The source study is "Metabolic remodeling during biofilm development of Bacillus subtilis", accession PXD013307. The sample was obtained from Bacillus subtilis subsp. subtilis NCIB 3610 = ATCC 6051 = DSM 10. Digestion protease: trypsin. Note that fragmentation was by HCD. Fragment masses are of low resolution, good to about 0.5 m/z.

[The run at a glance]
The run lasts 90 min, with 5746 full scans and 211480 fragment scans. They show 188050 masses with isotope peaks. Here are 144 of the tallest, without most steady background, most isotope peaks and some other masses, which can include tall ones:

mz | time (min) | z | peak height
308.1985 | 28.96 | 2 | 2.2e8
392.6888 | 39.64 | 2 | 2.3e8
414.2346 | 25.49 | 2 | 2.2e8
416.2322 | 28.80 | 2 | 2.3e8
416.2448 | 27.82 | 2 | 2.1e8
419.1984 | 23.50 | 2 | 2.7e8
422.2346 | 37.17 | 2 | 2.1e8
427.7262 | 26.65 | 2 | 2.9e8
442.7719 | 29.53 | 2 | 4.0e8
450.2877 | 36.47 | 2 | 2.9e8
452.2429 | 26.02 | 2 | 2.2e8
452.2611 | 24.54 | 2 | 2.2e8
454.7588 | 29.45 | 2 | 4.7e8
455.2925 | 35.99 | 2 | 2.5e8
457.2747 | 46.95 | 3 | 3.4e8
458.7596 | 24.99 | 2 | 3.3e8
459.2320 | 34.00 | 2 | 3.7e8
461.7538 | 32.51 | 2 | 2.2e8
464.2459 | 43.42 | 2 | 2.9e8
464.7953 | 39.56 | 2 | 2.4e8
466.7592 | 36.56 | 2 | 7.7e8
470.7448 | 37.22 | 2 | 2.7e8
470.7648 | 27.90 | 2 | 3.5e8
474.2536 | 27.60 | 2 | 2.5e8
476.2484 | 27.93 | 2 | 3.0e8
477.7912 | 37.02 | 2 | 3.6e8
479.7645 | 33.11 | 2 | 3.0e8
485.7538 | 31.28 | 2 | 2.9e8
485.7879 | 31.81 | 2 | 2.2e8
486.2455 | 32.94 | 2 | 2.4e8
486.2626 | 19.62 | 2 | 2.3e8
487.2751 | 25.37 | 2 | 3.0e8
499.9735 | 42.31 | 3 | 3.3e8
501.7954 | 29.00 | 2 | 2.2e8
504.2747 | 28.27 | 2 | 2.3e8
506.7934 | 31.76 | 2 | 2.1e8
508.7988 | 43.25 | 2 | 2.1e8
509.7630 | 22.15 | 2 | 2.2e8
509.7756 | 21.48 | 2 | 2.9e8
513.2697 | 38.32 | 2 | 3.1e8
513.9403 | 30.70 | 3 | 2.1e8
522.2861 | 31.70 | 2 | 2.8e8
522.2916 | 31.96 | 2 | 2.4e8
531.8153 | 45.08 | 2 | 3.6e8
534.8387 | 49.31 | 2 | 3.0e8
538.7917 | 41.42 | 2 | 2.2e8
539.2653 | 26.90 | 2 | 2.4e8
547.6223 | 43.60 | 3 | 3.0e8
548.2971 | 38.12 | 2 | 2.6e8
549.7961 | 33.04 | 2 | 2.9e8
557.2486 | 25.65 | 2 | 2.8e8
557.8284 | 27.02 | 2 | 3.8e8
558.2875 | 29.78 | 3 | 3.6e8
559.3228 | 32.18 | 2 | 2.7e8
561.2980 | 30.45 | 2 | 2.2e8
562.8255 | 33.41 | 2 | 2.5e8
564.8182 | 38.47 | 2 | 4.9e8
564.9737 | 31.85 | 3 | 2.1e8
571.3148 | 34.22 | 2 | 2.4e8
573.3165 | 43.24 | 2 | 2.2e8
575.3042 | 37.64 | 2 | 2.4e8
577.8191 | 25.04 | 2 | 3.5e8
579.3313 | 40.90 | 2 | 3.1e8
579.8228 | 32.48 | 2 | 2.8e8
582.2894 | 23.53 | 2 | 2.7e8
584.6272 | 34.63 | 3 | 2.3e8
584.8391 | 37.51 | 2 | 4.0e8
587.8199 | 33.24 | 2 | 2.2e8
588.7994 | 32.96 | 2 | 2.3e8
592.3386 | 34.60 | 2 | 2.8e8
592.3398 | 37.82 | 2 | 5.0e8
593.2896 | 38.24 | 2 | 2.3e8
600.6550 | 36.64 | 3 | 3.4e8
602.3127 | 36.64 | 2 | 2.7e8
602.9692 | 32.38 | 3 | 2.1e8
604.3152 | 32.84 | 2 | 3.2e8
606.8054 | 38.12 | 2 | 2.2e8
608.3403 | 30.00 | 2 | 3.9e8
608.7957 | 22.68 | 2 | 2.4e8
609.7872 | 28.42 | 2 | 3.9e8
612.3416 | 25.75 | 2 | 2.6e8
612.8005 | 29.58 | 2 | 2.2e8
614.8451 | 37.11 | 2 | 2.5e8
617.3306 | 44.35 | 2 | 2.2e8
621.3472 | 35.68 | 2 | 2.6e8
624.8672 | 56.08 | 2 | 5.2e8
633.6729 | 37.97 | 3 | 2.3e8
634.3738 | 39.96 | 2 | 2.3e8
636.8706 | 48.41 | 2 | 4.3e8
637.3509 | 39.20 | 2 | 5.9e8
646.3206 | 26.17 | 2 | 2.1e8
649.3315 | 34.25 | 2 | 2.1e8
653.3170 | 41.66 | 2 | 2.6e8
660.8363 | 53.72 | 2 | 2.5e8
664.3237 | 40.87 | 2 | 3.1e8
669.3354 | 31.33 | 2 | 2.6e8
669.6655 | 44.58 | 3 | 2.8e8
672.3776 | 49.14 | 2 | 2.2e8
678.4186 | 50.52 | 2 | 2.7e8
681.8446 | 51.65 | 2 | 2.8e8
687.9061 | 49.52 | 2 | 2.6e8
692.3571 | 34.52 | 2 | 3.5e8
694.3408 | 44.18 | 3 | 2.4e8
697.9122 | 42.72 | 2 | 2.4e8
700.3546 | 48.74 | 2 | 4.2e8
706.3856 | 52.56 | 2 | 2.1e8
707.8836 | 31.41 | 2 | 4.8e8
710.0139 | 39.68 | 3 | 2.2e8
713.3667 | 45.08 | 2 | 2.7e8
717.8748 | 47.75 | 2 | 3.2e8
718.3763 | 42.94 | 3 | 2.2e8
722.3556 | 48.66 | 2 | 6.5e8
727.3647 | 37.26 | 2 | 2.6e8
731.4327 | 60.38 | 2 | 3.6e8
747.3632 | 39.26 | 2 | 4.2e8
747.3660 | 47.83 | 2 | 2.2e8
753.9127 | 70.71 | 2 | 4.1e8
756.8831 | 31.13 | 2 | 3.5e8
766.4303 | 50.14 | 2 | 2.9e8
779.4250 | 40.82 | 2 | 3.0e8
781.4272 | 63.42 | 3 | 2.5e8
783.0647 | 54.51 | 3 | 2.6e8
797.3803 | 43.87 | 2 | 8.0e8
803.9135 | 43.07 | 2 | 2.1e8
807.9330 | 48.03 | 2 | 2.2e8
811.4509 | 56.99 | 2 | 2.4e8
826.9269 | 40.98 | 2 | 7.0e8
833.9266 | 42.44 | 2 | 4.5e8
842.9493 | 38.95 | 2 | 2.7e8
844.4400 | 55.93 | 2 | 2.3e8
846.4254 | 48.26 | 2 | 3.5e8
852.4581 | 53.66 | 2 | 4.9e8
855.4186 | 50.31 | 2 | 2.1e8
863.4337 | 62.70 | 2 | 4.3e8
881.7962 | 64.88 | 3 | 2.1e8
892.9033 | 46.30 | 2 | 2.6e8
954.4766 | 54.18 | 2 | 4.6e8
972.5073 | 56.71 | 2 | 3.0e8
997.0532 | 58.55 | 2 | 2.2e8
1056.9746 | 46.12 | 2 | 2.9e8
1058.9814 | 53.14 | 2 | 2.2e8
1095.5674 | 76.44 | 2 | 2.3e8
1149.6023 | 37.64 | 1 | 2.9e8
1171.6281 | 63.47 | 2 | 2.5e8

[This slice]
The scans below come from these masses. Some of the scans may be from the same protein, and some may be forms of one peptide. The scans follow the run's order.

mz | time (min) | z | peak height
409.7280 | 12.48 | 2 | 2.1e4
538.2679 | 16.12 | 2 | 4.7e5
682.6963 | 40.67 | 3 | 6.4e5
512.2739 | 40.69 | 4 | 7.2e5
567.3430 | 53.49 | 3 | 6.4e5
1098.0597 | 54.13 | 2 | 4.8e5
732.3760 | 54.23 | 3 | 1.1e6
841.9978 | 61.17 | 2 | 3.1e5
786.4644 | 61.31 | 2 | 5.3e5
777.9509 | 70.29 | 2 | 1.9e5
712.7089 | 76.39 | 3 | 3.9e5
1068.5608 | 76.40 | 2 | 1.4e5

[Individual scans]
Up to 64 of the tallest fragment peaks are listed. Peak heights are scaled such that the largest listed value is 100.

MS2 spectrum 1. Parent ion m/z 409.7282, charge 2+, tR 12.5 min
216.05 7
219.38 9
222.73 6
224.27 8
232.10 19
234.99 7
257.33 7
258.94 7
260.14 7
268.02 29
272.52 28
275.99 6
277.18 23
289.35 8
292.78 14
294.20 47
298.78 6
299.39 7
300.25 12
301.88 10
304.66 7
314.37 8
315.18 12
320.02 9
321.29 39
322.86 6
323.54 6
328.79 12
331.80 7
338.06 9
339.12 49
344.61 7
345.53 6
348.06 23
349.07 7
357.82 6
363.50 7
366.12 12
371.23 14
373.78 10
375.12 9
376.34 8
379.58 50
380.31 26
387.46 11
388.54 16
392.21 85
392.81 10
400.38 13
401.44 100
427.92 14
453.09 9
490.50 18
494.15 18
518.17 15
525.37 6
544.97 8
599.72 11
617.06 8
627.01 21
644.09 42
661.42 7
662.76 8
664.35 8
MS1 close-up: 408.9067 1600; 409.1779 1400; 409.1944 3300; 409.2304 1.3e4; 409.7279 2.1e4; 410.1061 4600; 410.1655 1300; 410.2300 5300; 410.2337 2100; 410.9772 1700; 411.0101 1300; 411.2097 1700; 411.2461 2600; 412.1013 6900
Annotation: none
Top hit: unidentified

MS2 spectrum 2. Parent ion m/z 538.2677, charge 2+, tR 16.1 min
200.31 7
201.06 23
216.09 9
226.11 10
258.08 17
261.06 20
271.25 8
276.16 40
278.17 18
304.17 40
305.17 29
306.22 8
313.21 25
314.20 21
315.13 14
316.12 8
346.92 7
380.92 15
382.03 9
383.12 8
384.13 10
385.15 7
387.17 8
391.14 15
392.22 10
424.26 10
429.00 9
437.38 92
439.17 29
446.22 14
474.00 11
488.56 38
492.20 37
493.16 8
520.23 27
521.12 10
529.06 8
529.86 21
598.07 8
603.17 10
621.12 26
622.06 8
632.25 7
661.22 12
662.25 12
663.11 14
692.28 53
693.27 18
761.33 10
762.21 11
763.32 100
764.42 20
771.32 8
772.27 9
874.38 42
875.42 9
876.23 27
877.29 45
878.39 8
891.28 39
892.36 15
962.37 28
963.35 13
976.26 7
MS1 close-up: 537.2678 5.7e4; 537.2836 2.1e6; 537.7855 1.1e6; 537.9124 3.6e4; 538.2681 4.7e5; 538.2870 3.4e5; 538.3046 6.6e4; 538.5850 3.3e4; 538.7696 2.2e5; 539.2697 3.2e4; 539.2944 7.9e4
Annotation: 276.16 (y2 +EK) | 391.14 (y3 +D) | 492.20 (y4 +T) | 621.12 (y5 +E) | 692.28 (y6 +A) | 346.92 (y6 2+) | 763.32 (y7 +A) | 891.28 (y8 +Q) | 446.22 (y8 2+) | 962.37 (y9 +A) | 313.21 (b3 +LAQ) | 384.13 (b4 +A) | 258.08 (y2-H2O) | 874.38 (y8-NH3) | 493.16 (y4 isotope) | 622.06 (y5 isotope) | 693.27 (y6 isotope) | 764.42 (y7 isotope) | 875.42 (y8-NH3 isotope) | 892.36 (y8 isotope) | 963.35 (y9 isotope)
Top hit: LAQAAETDEK [0.99]
Source protein: HTH-type transcriptional repressor MdtR (mdtR, O32181)

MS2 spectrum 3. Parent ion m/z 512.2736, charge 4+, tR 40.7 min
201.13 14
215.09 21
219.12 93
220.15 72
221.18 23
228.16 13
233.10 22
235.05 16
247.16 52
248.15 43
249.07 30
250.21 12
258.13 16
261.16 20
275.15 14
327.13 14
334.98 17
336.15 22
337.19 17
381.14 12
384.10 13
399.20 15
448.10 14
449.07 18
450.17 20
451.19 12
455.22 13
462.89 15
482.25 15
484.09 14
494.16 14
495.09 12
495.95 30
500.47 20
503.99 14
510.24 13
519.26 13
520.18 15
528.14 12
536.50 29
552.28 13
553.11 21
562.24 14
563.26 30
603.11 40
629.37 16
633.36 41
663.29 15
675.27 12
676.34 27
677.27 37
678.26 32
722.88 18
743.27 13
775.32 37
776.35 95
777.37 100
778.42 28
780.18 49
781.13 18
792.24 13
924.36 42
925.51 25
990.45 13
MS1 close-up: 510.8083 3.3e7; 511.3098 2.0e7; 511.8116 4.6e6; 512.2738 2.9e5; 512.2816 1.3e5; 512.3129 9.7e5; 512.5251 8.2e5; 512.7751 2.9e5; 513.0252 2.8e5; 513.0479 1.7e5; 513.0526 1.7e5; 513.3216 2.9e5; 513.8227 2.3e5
Annotation: 275.15 (y2 +QK) | 990.45 (y8) | 495.95 (y8 2+) | 552.28 (y9 2+ +L) | 603.11 (y10 2+ +T) | 780.18 (y14 2+) | 563.26 (y15 3+ +K) | 261.16 (b2 +ME) | 743.27 (b7) | 258.13 (y2-NH3) | 233.10 (a2)
Top hit: MEVKPSAVTLMADRLEQK [0.99]
Source protein: HTH-type transcriptional repressor MdtR (mdtR, O32181)

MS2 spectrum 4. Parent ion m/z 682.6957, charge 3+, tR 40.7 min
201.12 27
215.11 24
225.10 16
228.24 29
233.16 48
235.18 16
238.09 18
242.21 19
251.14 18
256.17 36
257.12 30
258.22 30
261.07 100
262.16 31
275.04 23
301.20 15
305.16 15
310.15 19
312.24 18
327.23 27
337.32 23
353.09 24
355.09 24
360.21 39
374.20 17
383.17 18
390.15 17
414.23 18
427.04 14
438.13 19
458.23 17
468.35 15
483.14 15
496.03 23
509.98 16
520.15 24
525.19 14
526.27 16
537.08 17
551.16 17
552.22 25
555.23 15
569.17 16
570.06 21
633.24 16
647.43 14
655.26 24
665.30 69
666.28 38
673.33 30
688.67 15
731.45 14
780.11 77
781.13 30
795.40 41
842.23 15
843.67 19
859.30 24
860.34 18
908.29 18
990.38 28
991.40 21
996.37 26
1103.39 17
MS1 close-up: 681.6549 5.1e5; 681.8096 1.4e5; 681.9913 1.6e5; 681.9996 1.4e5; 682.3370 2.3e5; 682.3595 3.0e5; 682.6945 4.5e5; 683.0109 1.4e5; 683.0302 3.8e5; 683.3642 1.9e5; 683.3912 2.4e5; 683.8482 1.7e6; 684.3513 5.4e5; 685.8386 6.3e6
The same neutral mass as scan 3, at another charge and at about the same time. Shared peaks include that scan's b2, y2, y8, y9 2+ and y14 2+.
Annotation: 275.04 (y2 +QK) | 673.33 (y5 +RLE) | 859.30 (y7 +AD) | 990.38 (y8 +M) | 1103.39 (y9 +L) | 552.22 (y9 2+) | 731.45 (y13 2+) | 780.11 (y14 2+ +P) | 261.07 (b2 +ME) | 360.21 (b3 +V) | 233.16 (a2) | 655.26 (b6-NH3 or y5-H2O) | 991.40 (y8 isotope)
Top hit: MEVKPSAVTLMADRLEQK [0.99]
Source protein: HTH-type transcriptional repressor MdtR (mdtR, O32181)

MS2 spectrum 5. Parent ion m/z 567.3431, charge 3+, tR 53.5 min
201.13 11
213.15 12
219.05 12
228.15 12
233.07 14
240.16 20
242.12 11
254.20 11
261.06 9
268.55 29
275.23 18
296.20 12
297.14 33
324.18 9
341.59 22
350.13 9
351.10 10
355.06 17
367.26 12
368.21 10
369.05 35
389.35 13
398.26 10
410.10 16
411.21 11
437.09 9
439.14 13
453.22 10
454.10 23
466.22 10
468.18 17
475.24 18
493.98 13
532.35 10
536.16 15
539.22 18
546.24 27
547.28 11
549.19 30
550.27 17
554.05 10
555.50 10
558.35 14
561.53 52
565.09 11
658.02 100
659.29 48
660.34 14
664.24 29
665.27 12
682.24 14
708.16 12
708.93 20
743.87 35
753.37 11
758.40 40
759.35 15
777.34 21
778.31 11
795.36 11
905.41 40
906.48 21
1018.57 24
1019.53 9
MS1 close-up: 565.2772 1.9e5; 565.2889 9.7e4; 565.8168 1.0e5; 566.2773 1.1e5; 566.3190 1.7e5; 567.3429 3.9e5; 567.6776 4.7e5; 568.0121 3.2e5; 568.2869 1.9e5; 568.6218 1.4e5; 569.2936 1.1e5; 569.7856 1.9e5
Annotation: 275.23 (y2 +KK) | 475.24 (y4 +SL) | 546.24 (y5 +A) | 659.29 (y6 +L) | 758.40 (y7 +V) | 905.41 (y8 +F) | 453.22 (y8 2+) | 1018.57 (y9 +L) | 658.02 (y12 2+ +PAQ) | 682.24 (b7) | 795.36 (b8 +L) | 398.26 (b8 2+) | 369.05 (b4-NH3) | 536.16 (b6-H2O) | 664.24 (b7-H2O) | 561.53 (p-H2O 3+) | 547.28 (y5 isotope) | 660.34 (y6 isotope) | 759.35 (y7 isotope) | 906.48 (y8 isotope) | 1019.53 (y9 isotope)
Top hit: QGVTPAQLFVLASLKK [0.99]
Source protein: HTH-type transcriptional repressor MdtR (mdtR, O32181)

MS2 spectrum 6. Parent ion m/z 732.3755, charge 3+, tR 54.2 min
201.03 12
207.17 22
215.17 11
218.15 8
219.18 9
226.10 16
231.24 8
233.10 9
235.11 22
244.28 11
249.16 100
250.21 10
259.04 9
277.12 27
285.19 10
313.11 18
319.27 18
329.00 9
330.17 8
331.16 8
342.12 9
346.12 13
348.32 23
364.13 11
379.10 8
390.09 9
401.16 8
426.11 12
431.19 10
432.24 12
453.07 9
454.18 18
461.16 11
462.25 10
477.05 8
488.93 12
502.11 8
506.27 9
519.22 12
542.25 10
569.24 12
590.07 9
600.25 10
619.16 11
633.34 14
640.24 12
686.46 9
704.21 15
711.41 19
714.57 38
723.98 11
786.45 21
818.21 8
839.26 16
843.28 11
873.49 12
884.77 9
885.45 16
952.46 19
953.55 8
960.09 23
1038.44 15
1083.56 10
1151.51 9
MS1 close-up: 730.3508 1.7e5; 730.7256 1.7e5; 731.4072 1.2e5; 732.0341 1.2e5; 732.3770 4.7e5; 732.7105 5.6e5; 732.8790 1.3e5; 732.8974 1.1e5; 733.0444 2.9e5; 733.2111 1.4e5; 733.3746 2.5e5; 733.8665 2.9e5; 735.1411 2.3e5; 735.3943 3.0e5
Annotation: 218.15 (y2 +AK) | 319.27 (y3 +T) | 432.24 (y4 +I) | 569.24 (y5 +H) | 285.19 (y5 2+) | 640.24 (y6 +A) | 711.41 (y7 +A) | 839.26 (y8 +Q) | 952.46 (y9 +L) | 477.05 (y9 2+) | 1083.56 (y10 +M) | 542.25 (y10 2+) | 786.45 (y14 2+) | 960.09 (y17 2+ +SFL) | 277.12 (b2 +YL) | 364.13 (b3 +S) | 201.03 (y2-NH3) | 259.04 (b2-H2O) | 346.12 (b3-H2O) | 873.49 (b15-H2O 2+) | 249.16 (a2) | 953.55 (y9 isotope)
Top hit: YLSFLTEEEMLQAAHITAK [0.99]
Source protein: HTH-type transcriptional repressor MdtR (mdtR, O32181)

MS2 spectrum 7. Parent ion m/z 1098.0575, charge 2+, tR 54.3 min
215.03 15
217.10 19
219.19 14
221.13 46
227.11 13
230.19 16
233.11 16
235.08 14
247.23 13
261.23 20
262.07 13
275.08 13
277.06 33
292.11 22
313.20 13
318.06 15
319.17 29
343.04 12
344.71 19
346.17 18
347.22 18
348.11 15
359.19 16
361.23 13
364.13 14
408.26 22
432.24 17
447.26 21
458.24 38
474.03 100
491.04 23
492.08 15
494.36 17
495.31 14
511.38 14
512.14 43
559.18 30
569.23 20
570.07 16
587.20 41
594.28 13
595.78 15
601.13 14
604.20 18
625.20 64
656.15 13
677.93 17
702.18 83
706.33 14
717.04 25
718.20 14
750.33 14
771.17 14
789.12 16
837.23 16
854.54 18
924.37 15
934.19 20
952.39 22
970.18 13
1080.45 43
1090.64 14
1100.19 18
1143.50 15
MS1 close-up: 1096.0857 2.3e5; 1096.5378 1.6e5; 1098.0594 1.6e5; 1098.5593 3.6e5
Same neutral mass as scan 6, in a different charge state and at about the same time. The peaks in common include scan 6's b2, b3, y3, y4, y5 and y9.
Annotation: 319.17 (y3 +TAK) | 432.24 (y4 +I) | 569.23 (y5 +H) | 952.39 (y9) | 277.06 (b2 +YL) | 364.13 (b3 +S) | 346.17 (b3-H2O)
Top hit: YLSFLTEEEMLQAAHITAK [0.90]
Source protein: HTH-type transcriptional repressor MdtR (mdtR, O32181)

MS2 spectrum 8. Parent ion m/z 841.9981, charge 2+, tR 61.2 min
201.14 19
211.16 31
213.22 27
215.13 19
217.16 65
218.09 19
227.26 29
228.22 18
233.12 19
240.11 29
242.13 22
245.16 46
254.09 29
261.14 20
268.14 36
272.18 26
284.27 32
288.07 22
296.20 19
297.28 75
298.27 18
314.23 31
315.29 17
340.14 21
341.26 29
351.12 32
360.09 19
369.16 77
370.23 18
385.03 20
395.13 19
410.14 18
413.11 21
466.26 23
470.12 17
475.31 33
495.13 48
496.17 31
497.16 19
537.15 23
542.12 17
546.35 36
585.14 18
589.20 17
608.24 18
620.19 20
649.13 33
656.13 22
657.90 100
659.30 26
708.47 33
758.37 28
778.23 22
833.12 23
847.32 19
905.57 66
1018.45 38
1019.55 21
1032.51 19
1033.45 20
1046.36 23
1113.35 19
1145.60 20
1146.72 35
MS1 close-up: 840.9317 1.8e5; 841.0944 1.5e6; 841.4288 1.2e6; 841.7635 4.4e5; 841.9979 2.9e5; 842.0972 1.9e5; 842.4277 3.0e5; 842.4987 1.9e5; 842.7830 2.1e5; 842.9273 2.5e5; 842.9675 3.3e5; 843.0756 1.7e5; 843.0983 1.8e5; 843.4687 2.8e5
Relative to scan 5, the neutral mass is about 17.03 Da lighter. Recurring here: that scan's y4, y5, y6, y8 and y12 2+.
Annotation: 475.31 (y4) | 546.35 (y5 +A) | 659.30 (y6 +L) | 905.57 (y8 +FV) | 1146.72 (y10 +QL) | 657.90 (y12 2+ +PA) | 708.47 (y13 2+ +T) | 268.14 (b3 +[Gln->pyro-Glu]-QGV) | 369.16 (b4 +T) | 466.26 (b5 +P) | 537.15 (b6 +A) | 351.12 (b4-H2O) | 240.11 (a3) | 341.26 (a4) | 758.37 (y7 or y14 2+) | 833.12 (p-H2O 2+)
Top hit: [Gln->pyro-Glu]-QGVTPAQLFVLASLKK [0.99]
Source protein: HTH-type transcriptional repressor MdtR (mdtR, O32181)

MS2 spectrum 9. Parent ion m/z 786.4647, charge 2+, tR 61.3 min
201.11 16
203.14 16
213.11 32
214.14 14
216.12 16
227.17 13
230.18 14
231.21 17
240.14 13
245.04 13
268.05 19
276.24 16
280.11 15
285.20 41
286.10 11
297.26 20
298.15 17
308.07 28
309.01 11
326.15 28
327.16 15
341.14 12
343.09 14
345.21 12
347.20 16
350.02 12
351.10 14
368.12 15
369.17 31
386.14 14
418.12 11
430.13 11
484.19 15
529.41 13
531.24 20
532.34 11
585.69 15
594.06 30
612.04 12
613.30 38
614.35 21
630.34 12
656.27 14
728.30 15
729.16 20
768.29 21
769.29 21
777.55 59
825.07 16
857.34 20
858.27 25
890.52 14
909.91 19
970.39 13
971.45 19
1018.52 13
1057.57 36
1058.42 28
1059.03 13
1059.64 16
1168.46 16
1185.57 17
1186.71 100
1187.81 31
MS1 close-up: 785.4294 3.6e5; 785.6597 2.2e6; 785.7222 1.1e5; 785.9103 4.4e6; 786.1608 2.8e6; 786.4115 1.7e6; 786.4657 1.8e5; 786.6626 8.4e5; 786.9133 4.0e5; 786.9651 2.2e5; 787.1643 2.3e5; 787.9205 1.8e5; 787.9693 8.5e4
Compared with scan 5, this peptide measures about 128.09 Da lighter. Moved by the same mass: scan 5's y4 to 347.20 (y3 here), y5 to 418.12 (y4 here), y6 to 531.24 (y5 here), y7 to 630.34 (y6 here), y9 to 890.52 (y8 here).
Annotation: 347.20 (y3 +SLK) | 418.12 (y4 +A) | 531.24 (y5 +L) | 630.34 (y6 +V) | 890.52 (y8 +LF) | 1018.52 (y9 +Q) | 1186.71 (y11 +PA) | 594.06 (y11 2+) | 285.20 (b3 +QGV) | 386.14 (b4 +T) | 268.05 (b3-NH3) | 368.12 (b4-H2O) | 369.17 (b4-NH3) | 1187.81 (y11 isotope)
Top hit: QGVTPAQLFVLASLK [0.99]
Source protein: HTH-type transcriptional repressor MdtR (mdtR, O32181)

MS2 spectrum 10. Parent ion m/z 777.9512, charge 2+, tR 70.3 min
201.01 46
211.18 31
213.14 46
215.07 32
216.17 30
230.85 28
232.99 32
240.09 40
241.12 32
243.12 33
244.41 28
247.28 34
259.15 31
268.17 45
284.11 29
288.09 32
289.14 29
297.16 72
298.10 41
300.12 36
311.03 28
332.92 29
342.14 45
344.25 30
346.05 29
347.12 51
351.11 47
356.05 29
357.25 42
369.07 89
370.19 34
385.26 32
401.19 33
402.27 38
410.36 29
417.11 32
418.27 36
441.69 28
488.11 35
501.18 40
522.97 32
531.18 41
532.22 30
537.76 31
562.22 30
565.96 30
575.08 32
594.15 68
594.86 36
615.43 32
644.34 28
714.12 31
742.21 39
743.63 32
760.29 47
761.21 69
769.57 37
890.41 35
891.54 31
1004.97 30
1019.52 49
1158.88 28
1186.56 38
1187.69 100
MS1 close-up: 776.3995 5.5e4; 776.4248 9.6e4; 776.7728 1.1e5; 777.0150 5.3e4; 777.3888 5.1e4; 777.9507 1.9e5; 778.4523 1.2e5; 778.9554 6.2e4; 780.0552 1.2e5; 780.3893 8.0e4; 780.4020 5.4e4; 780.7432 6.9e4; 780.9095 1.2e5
Against scan 9, this peptide measures about 17.03 Da lighter. Shared peaks include that scan's y3, y4, y5, y8 and y11. Shifted by that mass: scan 9's b3 to 268.17, b4 to 369.07.
Annotation: 347.12 (y3 +SLK) | 418.27 (y4 +A) | 531.18 (y5 +L) | 890.41 (y8 +LFV) | 1186.56 (y11 +PAQ) | 644.34 (y12 2+ +T) | 268.17 (b3 +[Gln->pyro-Glu]-QGV) | 369.07 (b4 +T) | 351.11 (b4-H2O) | 240.09 (a3)
Top hit: [Gln->pyro-Glu]-QGVTPAQLFVLASLK [0.99]
Source protein: HTH-type transcriptional repressor MdtR (mdtR, O32181)

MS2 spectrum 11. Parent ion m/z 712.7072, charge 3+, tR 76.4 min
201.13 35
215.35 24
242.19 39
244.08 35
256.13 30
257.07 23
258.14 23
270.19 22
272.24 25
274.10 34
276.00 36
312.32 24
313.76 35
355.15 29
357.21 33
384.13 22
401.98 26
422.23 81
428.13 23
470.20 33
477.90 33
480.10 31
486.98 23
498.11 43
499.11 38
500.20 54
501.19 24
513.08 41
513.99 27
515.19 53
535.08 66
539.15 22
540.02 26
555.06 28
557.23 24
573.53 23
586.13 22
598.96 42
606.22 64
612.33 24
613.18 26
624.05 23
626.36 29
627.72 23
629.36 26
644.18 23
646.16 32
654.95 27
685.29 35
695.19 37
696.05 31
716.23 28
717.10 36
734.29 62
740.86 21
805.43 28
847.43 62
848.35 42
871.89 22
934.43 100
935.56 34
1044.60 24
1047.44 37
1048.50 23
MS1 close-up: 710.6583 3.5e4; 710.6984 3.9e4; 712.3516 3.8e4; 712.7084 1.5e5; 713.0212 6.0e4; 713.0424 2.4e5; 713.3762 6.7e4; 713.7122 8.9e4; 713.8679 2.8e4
Annotation: 422.23 (y3 +FQK) | 535.08 (y4 +L) | 606.22 (y5 +A) | 734.29 (y6 +Q) | 847.43 (y7 +L) | 934.43 (y8 +S) | 1047.44 (y9 +L) | 274.10 (b3 +SAD) | 401.98 (b4 +Q) | 515.19 (b5 +L) | 646.16 (b6 +M) | 384.13 (b4-H2O) | 716.23 (b7-NH3 or y6-H2O) | 935.56 (y8 isotope) | 1048.50 (y9 isotope)
Top hit: SADQLMSDIQLSLQALFQK [0.99]
Source protein: HTH-type transcriptional repressor MdtR (mdtR, O32181)

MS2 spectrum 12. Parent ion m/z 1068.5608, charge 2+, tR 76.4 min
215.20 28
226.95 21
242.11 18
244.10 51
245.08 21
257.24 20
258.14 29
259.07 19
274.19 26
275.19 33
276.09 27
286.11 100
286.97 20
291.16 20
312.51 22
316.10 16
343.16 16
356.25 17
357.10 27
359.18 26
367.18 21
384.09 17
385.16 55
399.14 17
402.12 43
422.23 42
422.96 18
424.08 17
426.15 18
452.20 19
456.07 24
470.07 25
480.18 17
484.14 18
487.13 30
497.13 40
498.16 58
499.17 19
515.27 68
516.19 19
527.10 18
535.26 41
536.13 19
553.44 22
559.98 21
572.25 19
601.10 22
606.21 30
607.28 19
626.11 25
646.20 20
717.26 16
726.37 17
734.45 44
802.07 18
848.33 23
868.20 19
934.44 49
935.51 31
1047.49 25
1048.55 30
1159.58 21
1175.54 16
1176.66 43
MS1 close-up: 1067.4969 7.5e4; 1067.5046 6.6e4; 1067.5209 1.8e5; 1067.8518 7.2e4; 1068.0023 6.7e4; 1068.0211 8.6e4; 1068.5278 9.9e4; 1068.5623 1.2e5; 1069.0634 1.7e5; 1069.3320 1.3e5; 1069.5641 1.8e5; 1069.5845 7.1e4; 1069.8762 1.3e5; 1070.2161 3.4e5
Same neutral mass as scan 11, in a different charge state and at about the same time. Shared peaks include that scan's b5, b6, y3, y4, y5, y6, y8 and y9.
Annotation: 275.19 (y2 +QK) | 422.23 (y3 +F) | 535.26 (y4 +L) | 606.21 (y5 +A) | 734.45 (y6 +Q) | 934.44 (y8 +SL) | 1047.49 (y9 +L) | 1175.54 (y10 +Q) | 868.20 (y15 2+) | 274.19 (b3 +SAD) | 402.12 (b4 +Q) | 515.27 (b5 +L) | 646.20 (b6 +M) | 848.33 (b8 +SD) | 258.14 (y2-NH3) | 384.09 (b4-H2O) | 385.16 (b4-NH3) | 497.13 (b5-H2O) | 498.16 (b5-NH3) | 487.13 (a5) | 499.17 (b5-NH3 isotope) | 516.19 (b5 isotope) | 536.13 (y4 isotope) | 935.51 (y8 isotope)
Top hit: SADQLMSDIQLSLQALFQK [0.99]
Source protein: HTH-type transcriptional repressor MdtR (mdtR, O32181)

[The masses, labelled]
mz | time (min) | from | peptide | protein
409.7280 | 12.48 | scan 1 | unknown | -
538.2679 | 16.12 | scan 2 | LAQAAETDEK | mdtR
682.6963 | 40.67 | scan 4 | MEVKPSAVTLMADRLEQK | mdtR
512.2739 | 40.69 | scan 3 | MEVKPSAVTLMADRLEQK | mdtR
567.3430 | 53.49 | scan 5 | QGVTPAQLFVLASLKK | mdtR
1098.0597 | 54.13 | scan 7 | YLSFLTEEEMLQAAHITAK | mdtR
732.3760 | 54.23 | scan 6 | YLSFLTEEEMLQAAHITAK | mdtR
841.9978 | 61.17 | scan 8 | [Gln->pyro-Glu]-QGVTPAQLFVLASLKK | mdtR
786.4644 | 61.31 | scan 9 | QGVTPAQLFVLASLK | mdtR
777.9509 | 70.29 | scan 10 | [Gln->pyro-Glu]-QGVTPAQLFVLASLK | mdtR
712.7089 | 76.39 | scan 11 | SADQLMSDIQLSLQALFQK | mdtR
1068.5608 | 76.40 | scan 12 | SADQLMSDIQLSLQALFQK | mdtR

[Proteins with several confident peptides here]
- Scans 2, 3, 4, 5, 6, 7, 8, 9, 10, 11 and 12: 6 peptides of HTH-type transcriptional repressor MdtR (mdtR, O32181). These scans cover residues 3-21, 33-48, 61-78 and 119-147 of its 155 residues.